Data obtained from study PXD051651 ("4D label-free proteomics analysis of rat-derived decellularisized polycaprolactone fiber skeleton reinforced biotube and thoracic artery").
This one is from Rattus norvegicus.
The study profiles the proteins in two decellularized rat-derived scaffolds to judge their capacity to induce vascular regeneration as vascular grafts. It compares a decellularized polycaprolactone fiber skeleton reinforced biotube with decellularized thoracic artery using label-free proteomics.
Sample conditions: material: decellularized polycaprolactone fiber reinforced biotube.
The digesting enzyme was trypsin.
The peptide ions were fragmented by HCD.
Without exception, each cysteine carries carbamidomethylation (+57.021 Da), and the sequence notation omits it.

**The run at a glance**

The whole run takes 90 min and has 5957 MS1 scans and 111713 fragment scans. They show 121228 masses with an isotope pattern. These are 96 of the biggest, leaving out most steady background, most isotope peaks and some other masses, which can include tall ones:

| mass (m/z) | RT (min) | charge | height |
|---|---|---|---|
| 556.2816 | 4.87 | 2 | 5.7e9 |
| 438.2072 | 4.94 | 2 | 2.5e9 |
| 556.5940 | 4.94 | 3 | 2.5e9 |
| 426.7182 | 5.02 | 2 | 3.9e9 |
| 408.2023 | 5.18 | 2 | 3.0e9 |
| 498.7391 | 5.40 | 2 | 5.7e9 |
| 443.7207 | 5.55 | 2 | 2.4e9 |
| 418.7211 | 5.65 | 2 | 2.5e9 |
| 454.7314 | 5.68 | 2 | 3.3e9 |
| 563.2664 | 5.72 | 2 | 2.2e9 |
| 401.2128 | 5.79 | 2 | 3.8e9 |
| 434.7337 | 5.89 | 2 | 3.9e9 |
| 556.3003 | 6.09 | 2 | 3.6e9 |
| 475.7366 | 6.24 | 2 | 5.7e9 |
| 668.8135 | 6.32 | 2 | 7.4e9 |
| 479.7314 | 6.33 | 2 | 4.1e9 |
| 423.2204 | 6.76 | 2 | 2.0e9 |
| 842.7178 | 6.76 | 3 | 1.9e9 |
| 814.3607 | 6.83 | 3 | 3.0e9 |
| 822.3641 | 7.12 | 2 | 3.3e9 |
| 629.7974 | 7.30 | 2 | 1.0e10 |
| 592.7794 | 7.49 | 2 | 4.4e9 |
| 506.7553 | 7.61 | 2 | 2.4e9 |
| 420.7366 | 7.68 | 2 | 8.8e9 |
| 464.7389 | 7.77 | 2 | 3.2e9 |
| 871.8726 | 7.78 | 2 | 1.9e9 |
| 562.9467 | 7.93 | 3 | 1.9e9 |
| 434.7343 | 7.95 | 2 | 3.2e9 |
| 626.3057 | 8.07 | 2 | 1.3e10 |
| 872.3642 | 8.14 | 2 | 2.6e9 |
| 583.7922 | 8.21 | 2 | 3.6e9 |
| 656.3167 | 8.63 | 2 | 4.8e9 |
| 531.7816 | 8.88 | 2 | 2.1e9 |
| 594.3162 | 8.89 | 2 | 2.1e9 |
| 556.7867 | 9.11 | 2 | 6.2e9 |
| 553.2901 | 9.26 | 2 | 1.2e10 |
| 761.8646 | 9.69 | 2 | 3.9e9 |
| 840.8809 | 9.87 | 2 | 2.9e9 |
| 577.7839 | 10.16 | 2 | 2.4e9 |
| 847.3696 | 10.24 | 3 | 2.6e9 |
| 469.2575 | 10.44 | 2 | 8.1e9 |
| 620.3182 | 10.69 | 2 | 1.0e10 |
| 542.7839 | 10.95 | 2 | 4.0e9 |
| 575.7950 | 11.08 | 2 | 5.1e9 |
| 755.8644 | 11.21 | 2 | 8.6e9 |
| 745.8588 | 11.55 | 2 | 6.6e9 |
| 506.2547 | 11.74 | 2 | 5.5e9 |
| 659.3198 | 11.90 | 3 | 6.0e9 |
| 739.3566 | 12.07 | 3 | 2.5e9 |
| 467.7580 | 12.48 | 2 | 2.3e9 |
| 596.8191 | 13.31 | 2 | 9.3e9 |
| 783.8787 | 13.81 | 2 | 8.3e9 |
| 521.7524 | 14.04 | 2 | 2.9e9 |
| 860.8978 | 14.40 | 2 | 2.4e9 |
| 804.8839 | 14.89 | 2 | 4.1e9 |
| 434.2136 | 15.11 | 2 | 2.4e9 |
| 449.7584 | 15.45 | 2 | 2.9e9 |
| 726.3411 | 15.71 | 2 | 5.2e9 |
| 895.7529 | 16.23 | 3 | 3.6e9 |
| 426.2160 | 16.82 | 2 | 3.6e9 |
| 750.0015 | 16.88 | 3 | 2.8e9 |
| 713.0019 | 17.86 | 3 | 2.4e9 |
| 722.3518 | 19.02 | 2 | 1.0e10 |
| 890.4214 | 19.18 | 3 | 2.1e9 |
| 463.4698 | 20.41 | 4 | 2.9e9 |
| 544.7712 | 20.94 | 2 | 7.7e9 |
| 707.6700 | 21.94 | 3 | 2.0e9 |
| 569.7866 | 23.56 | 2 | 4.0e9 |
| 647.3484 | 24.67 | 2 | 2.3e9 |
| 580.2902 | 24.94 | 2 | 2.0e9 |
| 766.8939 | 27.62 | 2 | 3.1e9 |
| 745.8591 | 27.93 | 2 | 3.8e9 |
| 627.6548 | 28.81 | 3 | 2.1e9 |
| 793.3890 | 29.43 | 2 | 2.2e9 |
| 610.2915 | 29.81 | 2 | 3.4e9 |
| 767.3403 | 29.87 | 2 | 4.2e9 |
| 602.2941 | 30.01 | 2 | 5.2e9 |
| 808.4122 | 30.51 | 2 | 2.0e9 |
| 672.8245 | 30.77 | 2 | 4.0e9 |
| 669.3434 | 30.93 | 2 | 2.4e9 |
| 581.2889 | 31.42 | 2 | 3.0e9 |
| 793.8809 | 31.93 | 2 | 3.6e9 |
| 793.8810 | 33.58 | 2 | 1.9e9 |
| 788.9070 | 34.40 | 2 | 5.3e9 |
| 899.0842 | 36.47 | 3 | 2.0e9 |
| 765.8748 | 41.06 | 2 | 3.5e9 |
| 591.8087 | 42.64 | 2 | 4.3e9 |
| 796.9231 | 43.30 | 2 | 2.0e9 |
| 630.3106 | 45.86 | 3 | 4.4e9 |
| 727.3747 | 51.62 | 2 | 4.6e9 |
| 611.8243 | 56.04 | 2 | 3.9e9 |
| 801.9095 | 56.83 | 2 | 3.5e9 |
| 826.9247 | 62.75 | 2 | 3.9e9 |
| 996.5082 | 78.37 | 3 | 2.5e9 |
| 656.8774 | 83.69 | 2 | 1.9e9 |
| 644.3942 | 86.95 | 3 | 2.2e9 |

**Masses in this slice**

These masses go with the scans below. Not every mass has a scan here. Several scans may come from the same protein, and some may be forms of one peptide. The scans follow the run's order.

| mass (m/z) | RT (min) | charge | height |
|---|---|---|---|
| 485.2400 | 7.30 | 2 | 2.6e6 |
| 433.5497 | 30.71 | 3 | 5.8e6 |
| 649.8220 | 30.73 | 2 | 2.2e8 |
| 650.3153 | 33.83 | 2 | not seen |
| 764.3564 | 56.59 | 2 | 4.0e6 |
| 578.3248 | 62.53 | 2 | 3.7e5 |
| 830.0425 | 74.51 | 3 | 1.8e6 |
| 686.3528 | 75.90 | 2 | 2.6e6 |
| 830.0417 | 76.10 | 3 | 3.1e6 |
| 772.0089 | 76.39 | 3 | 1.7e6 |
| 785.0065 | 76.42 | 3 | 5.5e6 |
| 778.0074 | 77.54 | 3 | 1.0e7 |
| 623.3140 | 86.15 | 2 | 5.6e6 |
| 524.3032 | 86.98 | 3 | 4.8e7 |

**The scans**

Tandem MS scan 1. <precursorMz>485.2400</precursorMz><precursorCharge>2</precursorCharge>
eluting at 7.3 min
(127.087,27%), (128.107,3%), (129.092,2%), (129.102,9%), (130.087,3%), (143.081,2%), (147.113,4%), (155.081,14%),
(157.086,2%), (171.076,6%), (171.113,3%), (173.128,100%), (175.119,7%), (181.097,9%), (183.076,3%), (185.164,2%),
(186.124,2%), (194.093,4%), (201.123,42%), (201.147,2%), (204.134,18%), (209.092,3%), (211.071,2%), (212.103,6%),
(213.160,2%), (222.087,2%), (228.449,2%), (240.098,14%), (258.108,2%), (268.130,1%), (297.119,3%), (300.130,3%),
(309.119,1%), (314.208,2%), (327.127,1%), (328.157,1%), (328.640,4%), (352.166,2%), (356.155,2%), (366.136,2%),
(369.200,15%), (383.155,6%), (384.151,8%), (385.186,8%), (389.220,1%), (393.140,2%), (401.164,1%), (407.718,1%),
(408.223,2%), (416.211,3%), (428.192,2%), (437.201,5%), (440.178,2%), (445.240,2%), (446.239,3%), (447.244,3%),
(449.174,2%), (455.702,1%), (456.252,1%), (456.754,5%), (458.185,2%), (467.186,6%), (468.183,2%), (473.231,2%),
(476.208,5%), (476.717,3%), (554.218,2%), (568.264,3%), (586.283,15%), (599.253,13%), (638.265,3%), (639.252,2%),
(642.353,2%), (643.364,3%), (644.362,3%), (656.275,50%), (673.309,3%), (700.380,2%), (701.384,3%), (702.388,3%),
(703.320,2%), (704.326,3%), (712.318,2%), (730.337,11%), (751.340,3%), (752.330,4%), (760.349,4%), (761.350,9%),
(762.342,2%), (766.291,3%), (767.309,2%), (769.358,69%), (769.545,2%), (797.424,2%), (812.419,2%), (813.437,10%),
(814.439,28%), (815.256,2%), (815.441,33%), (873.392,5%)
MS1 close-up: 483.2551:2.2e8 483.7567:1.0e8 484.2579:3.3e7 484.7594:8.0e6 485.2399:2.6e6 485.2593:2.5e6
Rank 1: TVLGN[Deamidated]DGHR (prob. 70%); none of these (prob. 30%)
From: Fibrinogen alpha chain (Fga, P06399), if the peptide is right
Fragment ions: a2 = 173.128 | y7 = 769.358 | y6 = 656.275 | b2 = 201.123 | y3 = 369.200 | y5 = 599.253 | y7++ = 385.186 | y1 = 175.119 | y6++ = 328.640 | y7-NH3 = 752.330 | internal LG = 171.113 | y6-H2O = 638.265 | y5++ = 300.130 | internal VL-CO = 185.164 | b3 = 314.208 | y6-NH3 = 639.252 | internal VL = 213.160 | internal LGN[Deamidated]D = 401.164

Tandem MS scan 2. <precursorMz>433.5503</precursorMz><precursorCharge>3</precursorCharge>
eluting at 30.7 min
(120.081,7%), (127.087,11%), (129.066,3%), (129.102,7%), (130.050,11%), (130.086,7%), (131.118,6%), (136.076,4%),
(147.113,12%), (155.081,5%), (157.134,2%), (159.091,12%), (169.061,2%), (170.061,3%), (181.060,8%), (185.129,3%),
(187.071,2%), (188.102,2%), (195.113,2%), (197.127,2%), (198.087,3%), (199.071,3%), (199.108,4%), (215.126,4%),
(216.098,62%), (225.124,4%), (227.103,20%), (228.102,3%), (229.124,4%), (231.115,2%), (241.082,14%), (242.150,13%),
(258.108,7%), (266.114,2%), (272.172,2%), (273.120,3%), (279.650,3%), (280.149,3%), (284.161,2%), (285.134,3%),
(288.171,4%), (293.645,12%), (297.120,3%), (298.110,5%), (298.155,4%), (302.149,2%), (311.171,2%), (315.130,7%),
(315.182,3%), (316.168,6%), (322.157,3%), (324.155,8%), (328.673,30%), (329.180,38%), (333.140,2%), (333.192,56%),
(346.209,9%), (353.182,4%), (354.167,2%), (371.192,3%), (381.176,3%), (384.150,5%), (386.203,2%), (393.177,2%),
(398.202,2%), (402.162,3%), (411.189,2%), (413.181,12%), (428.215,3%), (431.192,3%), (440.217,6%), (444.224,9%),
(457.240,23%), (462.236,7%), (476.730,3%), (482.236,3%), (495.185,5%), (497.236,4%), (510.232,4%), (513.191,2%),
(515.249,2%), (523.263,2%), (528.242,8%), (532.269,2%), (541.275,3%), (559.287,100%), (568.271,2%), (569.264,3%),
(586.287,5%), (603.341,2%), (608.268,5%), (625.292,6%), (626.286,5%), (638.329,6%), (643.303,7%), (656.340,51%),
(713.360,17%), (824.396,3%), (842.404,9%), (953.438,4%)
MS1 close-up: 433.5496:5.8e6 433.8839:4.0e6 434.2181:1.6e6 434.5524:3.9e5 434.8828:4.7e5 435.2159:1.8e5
Rank 1: SQLQEGPPEWK (prob. 99%)
From: Fibrinogen alpha chain (Fga, P06399)
Fragment ions: y4 = 559.287 | b2 = 216.098 | y2 = 333.192 | y5 = 656.340 | b3 = 329.180 | y5++ = 328.673 | b4 = 457.240 | internal PE = 227.103 | y6 = 713.360 | internal QL = 242.150 | y1 = 147.113 | imm(W) = 159.091 | internal PEW = 413.181 | internal GP-CO = 127.087 | y3-H2O = 444.224 | y7 = 842.404 | internal PPE = 324.155 | y3 = 462.236 | b6 = 643.303 | y1-H2O = 129.102 | internal QEG = 315.130 | y1-NH3 = 130.086 | internal QE = 258.108 | b4-NH3 = 440.217 | y5-H2O = 638.329 | b6-H2O = 625.292 | y2-NH3 = 316.168 | b5 = 586.287 | internal GP = 155.081 | internal PPEW = 510.232 | internal LQE-H2O = 353.182 | y8-NH3 = 953.438 | internal PE-CO = 199.108 | y4++ = 280.149 | y8-H2O++ = 476.730 | y7-H2O = 824.396 | y2-H2O = 315.182 | internal LQE = 371.192 | b2-NH3 = 199.071 | b2-H2O = 198.087 | y4-H2O = 541.275 | internal EGPP = 381.176 | internal LQEG = 428.215 | internal QEG-H2O = 297.120 | internal EG = 187.071 | a2 = 188.102 | b5-H2O = 568.271 | b3-H2O = 311.171 | internal PP = 195.113 | internal EG-H2O = 169.061

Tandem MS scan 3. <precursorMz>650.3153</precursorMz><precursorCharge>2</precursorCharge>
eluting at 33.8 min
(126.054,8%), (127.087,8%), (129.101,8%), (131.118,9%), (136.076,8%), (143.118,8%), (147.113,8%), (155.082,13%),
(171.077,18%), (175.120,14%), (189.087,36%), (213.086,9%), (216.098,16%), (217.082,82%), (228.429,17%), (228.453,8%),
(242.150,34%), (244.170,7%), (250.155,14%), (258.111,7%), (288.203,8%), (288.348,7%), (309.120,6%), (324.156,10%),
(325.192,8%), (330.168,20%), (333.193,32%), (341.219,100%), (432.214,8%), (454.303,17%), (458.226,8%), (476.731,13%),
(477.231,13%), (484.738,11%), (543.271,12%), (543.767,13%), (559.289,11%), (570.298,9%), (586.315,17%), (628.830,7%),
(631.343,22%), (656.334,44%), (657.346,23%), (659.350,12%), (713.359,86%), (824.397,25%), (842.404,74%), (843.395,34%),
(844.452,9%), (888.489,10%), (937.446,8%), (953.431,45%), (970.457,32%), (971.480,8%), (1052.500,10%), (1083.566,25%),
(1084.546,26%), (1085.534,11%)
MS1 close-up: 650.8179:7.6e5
Against scan 2, this peptide measures about 0.99 Da heavier. The peaks in common include that scan's y1, y2, y4, y5, y6 and y7. Moved by the same mass: that scan's b2 to 217.082, b3 to 330.168, b4 to 458.226.
Rank 1: SQ[Deamidated]LQEGPPEWK (prob. 98%)
From: Fibrinogen alpha chain (Fga, P06399)
Fragment ions: y6 = 713.359 | b2 = 217.082 | y7 = 842.404 | y8-NH3 = 953.431 | y5 = 656.334 | a2 = 189.087 | internal LQ = 242.150 | y2 = 333.193 | y8 = 970.457 | y9 = 1083.566 | y7-H2O = 824.397 | b3 = 330.168 | y8-H2O++ M+1 = 477.231 | y8-H2O++ = 476.731 | internal GP = 155.082 | y4 = 559.289 | internal PPE = 324.156 | y1 = 147.113 | internal GP-CO = 127.087 | y1-H2O = 129.101 | b4 = 458.226 | internal QE = 258.111

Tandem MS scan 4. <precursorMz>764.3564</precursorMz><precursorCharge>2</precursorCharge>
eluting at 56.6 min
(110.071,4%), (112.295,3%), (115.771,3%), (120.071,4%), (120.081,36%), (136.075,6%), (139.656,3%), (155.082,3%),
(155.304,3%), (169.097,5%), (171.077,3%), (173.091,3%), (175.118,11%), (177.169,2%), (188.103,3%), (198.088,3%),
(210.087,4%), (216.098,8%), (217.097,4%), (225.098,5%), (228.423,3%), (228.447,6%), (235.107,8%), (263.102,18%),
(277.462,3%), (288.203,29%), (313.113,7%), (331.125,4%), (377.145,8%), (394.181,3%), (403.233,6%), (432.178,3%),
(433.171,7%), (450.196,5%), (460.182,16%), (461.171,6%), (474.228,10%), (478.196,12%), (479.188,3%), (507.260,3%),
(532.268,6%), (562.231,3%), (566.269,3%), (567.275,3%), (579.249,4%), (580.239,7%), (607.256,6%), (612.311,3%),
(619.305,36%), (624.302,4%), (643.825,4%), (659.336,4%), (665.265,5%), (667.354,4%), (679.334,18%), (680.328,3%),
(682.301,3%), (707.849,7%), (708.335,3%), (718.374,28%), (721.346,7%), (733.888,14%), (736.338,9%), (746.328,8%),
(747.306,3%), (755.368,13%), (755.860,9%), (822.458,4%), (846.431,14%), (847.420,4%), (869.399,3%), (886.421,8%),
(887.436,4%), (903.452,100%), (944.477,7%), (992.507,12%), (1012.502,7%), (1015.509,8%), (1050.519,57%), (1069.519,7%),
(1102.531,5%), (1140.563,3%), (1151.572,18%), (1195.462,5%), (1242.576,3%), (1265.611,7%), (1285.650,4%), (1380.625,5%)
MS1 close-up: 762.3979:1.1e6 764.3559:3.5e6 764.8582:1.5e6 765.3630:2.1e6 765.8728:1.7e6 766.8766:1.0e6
Rank 1: FDNTFGQVSEDLR (prob. 99%)
From: Fibrinogen alpha chain (Fga, P06399)
Fragment ions: y8 = 903.452 | y9 = 1050.519 | y5 = 619.305 | imm(F) = 120.081 | y2 = 288.203 | y6 = 718.374 | b2 = 263.102 | y10 = 1151.572 | b4-H2O = 460.182 | y7 = 846.431 | b4 = 478.196 | y1 = 175.118 | a2 = 235.107 | b3 = 377.145 | y8-NH3 = 886.421 | internal NT = 216.098 | y11 = 1265.611 | internal DNT-H2O = 313.113 | y4 = 532.268 | b5-H2O = 607.256 | y3 = 403.233 | b4-NH3 = 461.171 | y12 = 1380.625 | a4 = 450.196 | internal DNT = 331.125 | y11-H2O++ = 624.302 | y12-NH3++ = 682.301 | internal NT-CO = 188.103 | internal NT-H2O = 198.088

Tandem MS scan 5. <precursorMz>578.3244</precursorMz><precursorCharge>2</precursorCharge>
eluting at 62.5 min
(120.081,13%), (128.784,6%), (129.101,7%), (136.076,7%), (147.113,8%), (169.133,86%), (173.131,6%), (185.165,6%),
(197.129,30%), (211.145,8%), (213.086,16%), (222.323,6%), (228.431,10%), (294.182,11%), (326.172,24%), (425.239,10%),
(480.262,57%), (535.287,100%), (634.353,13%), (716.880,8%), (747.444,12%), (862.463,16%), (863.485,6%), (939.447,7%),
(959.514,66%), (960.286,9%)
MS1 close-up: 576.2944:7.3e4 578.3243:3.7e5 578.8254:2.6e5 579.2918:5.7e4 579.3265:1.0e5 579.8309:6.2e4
Rank 1: PVPDLVPGSFK (prob. 99%)
From: Fibrinogen alpha chain (Fga, P06399)
Fragment ions: y5 = 535.287 | a2 = 169.133 | y9 = 959.514 | y9++ = 480.262 | b2 = 197.129 | internal PDL = 326.172 | internal PD = 213.086 | b9 = 862.463 | imm(F) = 120.081 | y6 = 634.353 | y7 = 747.444 | b3 = 294.182 | internal VPDL = 425.239 | y1 = 147.113 | y1-H2O = 129.101

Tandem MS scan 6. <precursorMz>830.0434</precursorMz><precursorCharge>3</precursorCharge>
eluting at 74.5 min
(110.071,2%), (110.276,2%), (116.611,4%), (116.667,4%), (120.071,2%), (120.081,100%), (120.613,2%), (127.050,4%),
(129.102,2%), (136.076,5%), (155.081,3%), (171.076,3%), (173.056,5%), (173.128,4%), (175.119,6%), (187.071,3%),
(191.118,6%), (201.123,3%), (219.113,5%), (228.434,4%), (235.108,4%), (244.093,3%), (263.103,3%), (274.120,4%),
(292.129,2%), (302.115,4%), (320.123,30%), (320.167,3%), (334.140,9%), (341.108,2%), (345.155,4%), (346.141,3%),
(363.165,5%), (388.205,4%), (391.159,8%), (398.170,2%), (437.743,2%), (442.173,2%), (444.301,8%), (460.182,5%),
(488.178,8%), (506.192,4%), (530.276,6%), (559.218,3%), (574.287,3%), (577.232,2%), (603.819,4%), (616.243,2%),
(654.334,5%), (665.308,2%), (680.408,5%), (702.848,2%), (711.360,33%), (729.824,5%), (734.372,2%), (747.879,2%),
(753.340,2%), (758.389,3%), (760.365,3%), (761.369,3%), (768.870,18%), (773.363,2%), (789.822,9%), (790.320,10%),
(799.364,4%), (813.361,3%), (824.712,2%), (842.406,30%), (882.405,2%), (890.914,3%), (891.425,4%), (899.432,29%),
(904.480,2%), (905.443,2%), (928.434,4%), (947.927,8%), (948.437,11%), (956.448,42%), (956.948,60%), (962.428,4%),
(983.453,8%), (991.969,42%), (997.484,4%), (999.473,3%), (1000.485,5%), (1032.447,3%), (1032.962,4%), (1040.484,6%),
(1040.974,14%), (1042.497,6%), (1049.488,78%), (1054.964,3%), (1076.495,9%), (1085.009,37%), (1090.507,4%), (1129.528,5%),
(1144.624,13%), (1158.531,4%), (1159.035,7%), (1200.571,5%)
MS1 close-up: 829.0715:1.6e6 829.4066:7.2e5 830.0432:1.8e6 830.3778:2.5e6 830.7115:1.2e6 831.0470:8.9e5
Rank 1: GDFAN[Deamidated]ANNFDNTFGQVSEDLRR (prob. 99%)
From: Fibrinogen alpha chain (Fga, P06399)
Fragment ions: imm(F) = 120.081 | y18++ = 1049.488 | y16++ M+1 = 956.948 | y17++ = 991.969 | y16++ = 956.448 | y19++ = 1085.009 | y12++ = 711.360 | y14++ = 842.406 | b3 = 320.123 | y15++ = 899.432 | y13++ = 768.870 | y18-NH3++ = 1040.974 | y19-NH3++ = 1076.495 | internal DFA = 334.140 | y16-NH3++ = 947.927 | b5-H2O = 488.178 | y17-NH3++ = 983.453 | y3 = 444.301 | b4 = 391.159 | y20++ M+1 = 1159.035 | y1 = 175.119 | y18-H2O++ = 1040.484 | y9++ = 530.276 | internal FA-CO = 191.118 | internal FA = 219.113 | a4 = 363.165 | y11++ = 654.334 | b2 = 173.056 | y6++ = 388.205 | y20++ = 1158.531 | b5 = 506.192 | y10++ = 603.819 | b3-H2O = 302.115 | internal DF-CO = 235.108 | y15-NH3++ = 890.914 | internal AN[Deamidated] = 187.071 | y13-NH3++ = 760.365 | b6-H2O = 559.218 | internal DF = 263.103 | y6-NH3 = 758.389 | y12-NH3++ = 702.848 | a3 = 292.129 | y7++ = 437.743 | b6 = 577.232

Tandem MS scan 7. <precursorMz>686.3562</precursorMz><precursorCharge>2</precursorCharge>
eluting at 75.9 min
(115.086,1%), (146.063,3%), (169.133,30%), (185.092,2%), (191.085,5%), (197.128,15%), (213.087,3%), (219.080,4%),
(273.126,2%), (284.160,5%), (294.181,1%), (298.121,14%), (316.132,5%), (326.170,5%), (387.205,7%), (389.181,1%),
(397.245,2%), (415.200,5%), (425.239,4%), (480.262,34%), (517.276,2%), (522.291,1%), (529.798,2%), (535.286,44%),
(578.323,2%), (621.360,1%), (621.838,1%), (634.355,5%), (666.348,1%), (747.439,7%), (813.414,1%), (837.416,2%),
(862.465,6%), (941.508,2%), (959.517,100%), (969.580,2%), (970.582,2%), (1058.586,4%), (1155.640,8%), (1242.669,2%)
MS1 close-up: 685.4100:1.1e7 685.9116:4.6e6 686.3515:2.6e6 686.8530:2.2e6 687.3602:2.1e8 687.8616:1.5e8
Relative to scan 5, the neutral mass is about 216.06 Da heavier. Recurring here: scan 5's y5, y6, y7, y9 and y9++.
Rank 1: M[Oxidation]S[Dehydrated]PVPDLVPGSFK (prob. 90%)
From: Fibrinogen alpha chain (Fga, P06399)
Fragment ions: y9 = 959.517 | y5 = 535.286 | y9++ = 480.262 | internal PV-CO = 169.133 | internal PV = 197.128 | y11 = 1155.640 | y7 = 747.439 | y8 = 862.465 | y6 = 634.355 | internal PDL = 326.170 | internal VPDL = 425.239 | y10 = 1058.586 | internal PD = 213.087 | y11++ = 578.323 | y5-H2O = 517.276 | y9-H2O = 941.508 | internal PD-CO = 185.092 | b8 = 837.416 | y10++ = 529.798 | internal PVPDL = 522.291 | internal PVPDLV = 621.360 | y2 = 294.181 | internal PGSF = 389.181

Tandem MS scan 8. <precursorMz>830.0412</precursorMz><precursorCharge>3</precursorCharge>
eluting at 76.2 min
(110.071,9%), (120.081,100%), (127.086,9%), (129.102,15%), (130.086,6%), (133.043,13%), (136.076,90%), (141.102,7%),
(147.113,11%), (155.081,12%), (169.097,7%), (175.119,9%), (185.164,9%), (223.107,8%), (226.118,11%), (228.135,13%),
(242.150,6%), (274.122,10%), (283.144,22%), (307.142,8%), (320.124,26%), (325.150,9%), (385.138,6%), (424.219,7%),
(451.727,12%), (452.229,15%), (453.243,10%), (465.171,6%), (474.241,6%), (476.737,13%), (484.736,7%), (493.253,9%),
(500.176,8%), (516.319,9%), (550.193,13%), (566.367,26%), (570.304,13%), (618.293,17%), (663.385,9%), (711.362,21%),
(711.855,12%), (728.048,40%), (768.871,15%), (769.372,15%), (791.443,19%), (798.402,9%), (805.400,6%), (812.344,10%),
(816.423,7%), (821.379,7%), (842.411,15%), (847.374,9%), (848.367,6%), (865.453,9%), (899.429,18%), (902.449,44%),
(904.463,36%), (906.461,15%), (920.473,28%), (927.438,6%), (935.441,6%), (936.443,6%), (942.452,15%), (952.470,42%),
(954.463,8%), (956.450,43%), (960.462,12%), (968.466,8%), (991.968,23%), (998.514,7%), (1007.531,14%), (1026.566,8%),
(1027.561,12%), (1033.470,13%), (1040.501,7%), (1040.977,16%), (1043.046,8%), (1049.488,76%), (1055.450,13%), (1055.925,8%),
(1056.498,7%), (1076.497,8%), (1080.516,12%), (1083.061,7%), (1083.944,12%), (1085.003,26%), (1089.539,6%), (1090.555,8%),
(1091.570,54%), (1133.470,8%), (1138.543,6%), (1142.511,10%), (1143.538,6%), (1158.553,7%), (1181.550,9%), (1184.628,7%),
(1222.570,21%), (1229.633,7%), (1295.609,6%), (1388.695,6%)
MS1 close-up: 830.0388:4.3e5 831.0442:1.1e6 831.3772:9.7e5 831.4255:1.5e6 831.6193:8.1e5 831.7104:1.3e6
Same precursor as scan 6, but 2 min later. The peaks in common include scan 6's y12++, y13++, y14++, y15++, y16++, y17++, y18++ and y19++.
Rank 1: GDFAN[Deamidated]ANNFDNTFGQVSEDLRR (prob. 90%)
From: Fibrinogen alpha chain (Fga, P06399)
Fragment ions: imm(F) = 120.081 | y18++ = 1049.488 | y16++ = 956.450 | y19++ = 1085.003 | b3 = 320.124 | y17++ = 991.968 | y12++ = 711.362 | y15++ = 899.429 | y18-NH3++ = 1040.977 | y13++ M+1 = 769.372 | y14++ = 842.411 | y13++ = 768.871 | y1 = 175.119 | y8-NH3++ = 493.253 | y19-NH3++ = 1076.497

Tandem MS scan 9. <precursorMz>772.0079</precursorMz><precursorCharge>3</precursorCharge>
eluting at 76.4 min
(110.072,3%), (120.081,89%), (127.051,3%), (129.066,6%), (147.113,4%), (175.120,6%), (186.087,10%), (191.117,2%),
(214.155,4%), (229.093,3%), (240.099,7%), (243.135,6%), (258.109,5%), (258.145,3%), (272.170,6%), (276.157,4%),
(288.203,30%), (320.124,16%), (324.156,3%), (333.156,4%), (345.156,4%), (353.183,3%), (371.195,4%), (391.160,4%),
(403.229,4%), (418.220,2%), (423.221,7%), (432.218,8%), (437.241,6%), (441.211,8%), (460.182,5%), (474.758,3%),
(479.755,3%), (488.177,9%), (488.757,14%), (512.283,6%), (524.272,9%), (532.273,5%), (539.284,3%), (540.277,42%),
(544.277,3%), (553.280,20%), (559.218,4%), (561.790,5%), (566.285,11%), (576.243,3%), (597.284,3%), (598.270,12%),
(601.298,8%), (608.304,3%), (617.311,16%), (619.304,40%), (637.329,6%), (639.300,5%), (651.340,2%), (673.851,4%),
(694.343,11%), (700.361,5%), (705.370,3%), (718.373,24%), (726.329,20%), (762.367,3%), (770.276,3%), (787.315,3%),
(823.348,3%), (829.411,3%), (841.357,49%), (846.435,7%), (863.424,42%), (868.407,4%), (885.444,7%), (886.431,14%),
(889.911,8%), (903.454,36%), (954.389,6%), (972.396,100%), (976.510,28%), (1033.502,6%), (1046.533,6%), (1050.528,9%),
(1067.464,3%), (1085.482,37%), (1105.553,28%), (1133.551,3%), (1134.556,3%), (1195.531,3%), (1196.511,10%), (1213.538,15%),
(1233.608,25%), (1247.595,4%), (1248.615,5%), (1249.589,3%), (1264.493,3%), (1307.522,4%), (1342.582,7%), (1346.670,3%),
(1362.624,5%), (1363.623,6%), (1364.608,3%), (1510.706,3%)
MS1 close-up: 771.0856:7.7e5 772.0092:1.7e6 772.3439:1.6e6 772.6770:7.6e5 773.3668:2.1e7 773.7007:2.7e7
Rank 1: no peptide assigned

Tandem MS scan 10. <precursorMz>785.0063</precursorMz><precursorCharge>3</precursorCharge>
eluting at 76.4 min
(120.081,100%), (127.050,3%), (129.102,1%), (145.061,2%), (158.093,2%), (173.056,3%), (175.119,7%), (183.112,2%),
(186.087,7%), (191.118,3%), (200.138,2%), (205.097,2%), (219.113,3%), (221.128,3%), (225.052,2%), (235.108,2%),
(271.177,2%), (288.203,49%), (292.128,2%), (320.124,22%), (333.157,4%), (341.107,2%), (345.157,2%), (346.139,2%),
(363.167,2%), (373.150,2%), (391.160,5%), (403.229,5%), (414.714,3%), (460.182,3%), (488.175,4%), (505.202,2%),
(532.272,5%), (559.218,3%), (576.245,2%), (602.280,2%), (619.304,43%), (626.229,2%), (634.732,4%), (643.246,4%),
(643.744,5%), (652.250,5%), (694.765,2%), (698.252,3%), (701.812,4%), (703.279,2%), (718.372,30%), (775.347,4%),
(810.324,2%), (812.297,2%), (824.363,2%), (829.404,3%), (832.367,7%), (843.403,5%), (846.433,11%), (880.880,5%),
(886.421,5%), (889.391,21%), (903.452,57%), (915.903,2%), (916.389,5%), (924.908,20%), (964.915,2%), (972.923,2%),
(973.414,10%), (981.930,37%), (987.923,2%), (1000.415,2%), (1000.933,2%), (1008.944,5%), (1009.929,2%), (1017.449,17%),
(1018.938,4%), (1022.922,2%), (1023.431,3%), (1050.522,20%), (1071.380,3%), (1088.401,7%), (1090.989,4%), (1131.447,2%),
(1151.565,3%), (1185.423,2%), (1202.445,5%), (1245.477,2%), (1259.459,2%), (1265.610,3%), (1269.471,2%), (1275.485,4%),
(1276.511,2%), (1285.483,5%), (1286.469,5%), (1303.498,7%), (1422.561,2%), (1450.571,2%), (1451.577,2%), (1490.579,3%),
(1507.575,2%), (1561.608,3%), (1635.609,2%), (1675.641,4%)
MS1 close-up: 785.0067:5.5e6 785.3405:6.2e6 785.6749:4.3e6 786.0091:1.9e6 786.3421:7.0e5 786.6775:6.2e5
Compared with scan 4, the neutral mass is about 825.30 Da heavier. Recurring here: scan 4's y4, y5, y6, y7, y8, y9, y10 and y11. Moved by the same mass: scan 4's b2 to 1088.401 (b10 here), b3 to 1202.445 (b11 here), b4 to 1303.498 (b12 here).
Rank 1: GDFANANNFDNTFGQVSEDLR, carrying a sodium ion in place of a proton (+21.982 Da) at an undetermined site (prob. 90%)
From: Fibrinogen alpha chain (Fga, P06399)
Fragment ions: imm(F) = 120.081 | y8 = 903.452 | y2 = 288.203 | y5 = 619.304 | y17++ = 981.930 | y6 = 718.372 | b3 = 320.124 | y15++ = 889.391 | y16++ = 924.908 | y9 = 1050.522 | y18++ = 1017.449 | y7 = 846.433 | y17-NH3++ = 973.414 | b12 = 1303.498 | internal AN = 186.087 | b10 = 1088.401 | y14++ = 832.367 | y1 = 175.119 | y8-NH3 = 886.421 | b11 = 1202.445 | b12-NH3 = 1286.469 | y16-NH3++ = 916.389 | y15-NH3++ = 880.880 | y4 = 532.272 | b4 = 391.160 | y18-NH3++ = 1008.944 | y3 = 403.229 | b12-H2O = 1285.483 | internal FAN = 333.157 | y12++ = 701.812 | b5-NH3 = 488.175 | y13++ = 775.347 | y19++ = 1090.989 | y11 = 1265.610 | internal FA = 219.113 | internal FA-CO = 191.118 | y7-NH3 = 829.404 | y7-H2O++ = 414.714 | b6-NH3 = 559.218 | b2 = 173.056 | y10 = 1151.565 | b10-NH3 = 1071.380 | b11-NH3 = 1185.423 | y1-NH3 = 158.093 | b13 M+1 = 1451.577 | b6 = 576.245 | y17-H2O++ = 972.923 | a4 = 363.167 | b5 = 505.202 | b13 = 1450.571 | y2-NH3 = 271.177 | a3 = 292.128 | y16-H2O++ = 915.903 | a2 = 145.061 | b14 = 1507.575 | b4-H2O = 373.150 | internal FG = 205.097 | a13 = 1422.561 | y5-NH3 = 602.280

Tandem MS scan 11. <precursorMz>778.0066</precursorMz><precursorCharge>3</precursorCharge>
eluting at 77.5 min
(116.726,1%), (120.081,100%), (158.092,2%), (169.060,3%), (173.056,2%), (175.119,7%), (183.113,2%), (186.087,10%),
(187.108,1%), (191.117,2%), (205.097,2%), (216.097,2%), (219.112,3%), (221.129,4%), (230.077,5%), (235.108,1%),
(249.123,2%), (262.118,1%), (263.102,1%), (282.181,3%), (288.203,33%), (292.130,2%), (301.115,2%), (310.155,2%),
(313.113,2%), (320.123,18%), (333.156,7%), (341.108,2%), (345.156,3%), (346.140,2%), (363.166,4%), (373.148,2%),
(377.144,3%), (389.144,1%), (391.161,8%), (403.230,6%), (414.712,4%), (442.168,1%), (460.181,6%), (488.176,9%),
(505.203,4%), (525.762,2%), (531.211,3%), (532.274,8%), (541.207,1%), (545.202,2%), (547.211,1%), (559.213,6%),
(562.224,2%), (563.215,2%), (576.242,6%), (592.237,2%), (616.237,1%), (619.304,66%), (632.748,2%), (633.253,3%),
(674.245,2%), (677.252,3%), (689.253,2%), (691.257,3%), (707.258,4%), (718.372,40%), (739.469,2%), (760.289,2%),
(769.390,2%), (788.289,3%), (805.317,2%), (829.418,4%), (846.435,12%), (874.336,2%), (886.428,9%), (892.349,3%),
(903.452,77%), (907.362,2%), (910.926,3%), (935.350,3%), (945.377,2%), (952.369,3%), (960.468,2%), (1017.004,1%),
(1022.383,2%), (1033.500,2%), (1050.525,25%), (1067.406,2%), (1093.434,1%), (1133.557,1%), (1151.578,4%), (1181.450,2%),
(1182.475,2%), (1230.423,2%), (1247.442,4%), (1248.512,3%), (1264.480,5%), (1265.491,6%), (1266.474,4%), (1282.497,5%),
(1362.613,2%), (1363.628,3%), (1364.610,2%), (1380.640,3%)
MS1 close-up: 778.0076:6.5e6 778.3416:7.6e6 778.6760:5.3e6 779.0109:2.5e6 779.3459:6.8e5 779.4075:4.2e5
Against scan 6, the neutral mass is about 156.11 Da lighter. Shared peaks include that scan's b2, b3, b4 and y1. Moved by the same mass, divided by the ion's charge: scan 6's y6++ to 310.155 (y5++ here), y10++ to 525.762 (y9++ here).
Rank 1: GDFANAN[Deamidated]NFDNTFGQVSEDLR (prob. 95%); GDFANANN[Deamidated]FDNTFGQVSEDLR (prob. 5%)
The doubt is over which residue is modified.
From: Fibrinogen alpha chain (Fga, P06399)
Fragment ions, assuming the first: imm(F) = 120.081 | y8 = 903.452 | y5 = 619.304 | y6 = 718.372 | y2 = 288.203 | y9 = 1050.525 | b3 = 320.123 | y7 = 846.435 | internal AN = 186.087 | y8-NH3 = 886.428 | b5-NH3 = 488.176 | y4 = 532.274 | b4 = 391.161 | y1 = 175.119 | internal FAN = 333.156 | y3 = 403.230 | b12-H2O M+1 = 1265.491 | b6-NH3 = 559.213 | b6 = 576.242 | b12-H2O = 1264.480 | internal N[Deamidated]N = 230.077 | b12 = 1282.497 | y10 = 1151.578 | b5 = 505.203 | y7-H2O++ = 414.712 | internal TF-CO = 221.129 | a4 = 363.166 | y12 = 1380.640 | b9-NH3 = 935.350 | b8-NH3 = 788.289 | internal N[Deamidated]NF = 377.144 | internal FA = 219.112 | b7-NH3 = 674.245 | internal FA-CO = 191.117 | internal NAN[Deamidated] = 301.115 | b4-H2O = 373.148 | b8 = 805.317 | internal NT = 216.097 | y9++ = 525.762 | b10 = 1067.406 | b11 = 1181.450 | b2 = 173.056 | y5++ = 310.155 | internal FG = 205.097 | y1-NH3 = 158.092 | a3 = 292.130 | internal TF = 249.123 | y9-NH3 = 1033.500 | internal NF = 262.118 | internal DF = 263.102 | y10-H2O = 1133.557 | internal DF-CO = 235.108 | internal VS = 187.108

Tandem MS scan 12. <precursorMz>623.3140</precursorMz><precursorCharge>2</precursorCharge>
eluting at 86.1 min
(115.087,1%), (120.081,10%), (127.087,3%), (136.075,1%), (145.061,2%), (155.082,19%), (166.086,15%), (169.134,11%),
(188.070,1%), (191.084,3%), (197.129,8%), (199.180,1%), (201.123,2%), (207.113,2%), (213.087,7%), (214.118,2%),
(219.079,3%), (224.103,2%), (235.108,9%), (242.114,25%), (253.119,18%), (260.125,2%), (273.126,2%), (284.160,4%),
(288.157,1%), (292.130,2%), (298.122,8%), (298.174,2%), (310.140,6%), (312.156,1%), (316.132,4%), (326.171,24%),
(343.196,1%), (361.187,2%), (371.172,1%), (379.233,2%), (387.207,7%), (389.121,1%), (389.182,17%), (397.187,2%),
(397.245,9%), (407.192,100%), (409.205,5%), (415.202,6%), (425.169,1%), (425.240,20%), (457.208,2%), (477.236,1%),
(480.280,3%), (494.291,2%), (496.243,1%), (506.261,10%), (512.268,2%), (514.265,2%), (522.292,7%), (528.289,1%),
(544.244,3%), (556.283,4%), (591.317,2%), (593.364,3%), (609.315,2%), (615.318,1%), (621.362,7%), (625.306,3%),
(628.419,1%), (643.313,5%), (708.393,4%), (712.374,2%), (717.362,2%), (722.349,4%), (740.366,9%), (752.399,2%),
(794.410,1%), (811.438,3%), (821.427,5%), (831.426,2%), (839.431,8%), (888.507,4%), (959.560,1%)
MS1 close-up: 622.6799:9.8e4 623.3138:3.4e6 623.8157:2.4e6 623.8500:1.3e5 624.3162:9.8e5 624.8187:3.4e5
Rank 1: MSPVPDLVPGSF (prob. 99%)
From: Fibrinogen alpha chain (Fga, P06399)
Fragment ions: y4 = 407.192 | internal PGS = 242.114 | internal PDL = 326.171 | internal VPDL = 425.240 | internal PG = 155.082 | y2 = 253.119 | y4-H2O = 389.182 | y1 = 166.086 | internal PV-CO = 169.134 | y5 = 506.261 | imm(F) = 120.081 | b7 = 740.366 | y2-H2O = 235.108 | internal PV = 197.129 | b8 = 839.431 | b3-H2O = 298.122 | internal PVPDL = 522.292 | internal PVPDLV = 621.362 | a4 = 387.207 | internal PD = 213.087 | b4 = 415.202 | y3 = 310.140 | b8-H2O = 821.427 | internal SPV = 284.160 | b3 = 316.132 | b7-H2O = 722.349 | b2 = 219.079 | a2 = 191.084 | a8 = 811.438 | internal PG-CO = 127.087 | y8 = 831.426 | y3-H2O = 292.130 | internal PGS-H2O = 224.103 | a7 = 712.374 | b4-H2O = 397.187 | internal GS = 145.061 | internal VPD = 312.156

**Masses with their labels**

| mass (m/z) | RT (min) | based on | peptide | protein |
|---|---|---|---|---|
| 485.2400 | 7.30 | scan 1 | TVLGN[Deamidated]DGHR (uncertain) | Fga, if the peptide is right |
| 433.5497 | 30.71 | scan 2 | SQLQEGPPEWK | Fga |
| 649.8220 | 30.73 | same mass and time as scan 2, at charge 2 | SQLQEGPPEWK | Fga |
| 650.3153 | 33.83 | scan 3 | SQ[Deamidated]LQEGPPEWK | Fga |
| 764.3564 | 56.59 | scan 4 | FDNTFGQVSEDLR | Fga |
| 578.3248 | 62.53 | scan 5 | PVPDLVPGSFK | Fga |
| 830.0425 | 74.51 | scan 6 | GDFAN[Deamidated]ANNFDNTFGQVSEDLRR | Fga |
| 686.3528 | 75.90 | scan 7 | M[Oxidation]S[Dehydrated]PVPDLVPGSFK | Fga |
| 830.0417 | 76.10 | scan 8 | GDFAN[Deamidated]ANNFDNTFGQVSEDLRR | Fga |
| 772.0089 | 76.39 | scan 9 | unlabelled | - |
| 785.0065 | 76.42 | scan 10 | GDFANANNFDNTFGQVSEDLR plus a sodium ion in place of a proton (+21.982 Da), site not determined | Fga |
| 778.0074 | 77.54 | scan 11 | GDFANAN[Deamidated]NFDNTFGQVSEDLR (site uncertain) | Fga |
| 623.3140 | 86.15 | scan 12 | MSPVPDLVPGSF | Fga |
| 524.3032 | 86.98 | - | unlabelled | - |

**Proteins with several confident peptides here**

- Scans 2, 3, 4, 5, 6, 7, 8, 10, 11 and 12: 7 peptides of Fibrinogen alpha chain (Fga, P06399). These scans cover residues 116-137 and 227-250 of its 782 residues. Scan 1 may belong here too.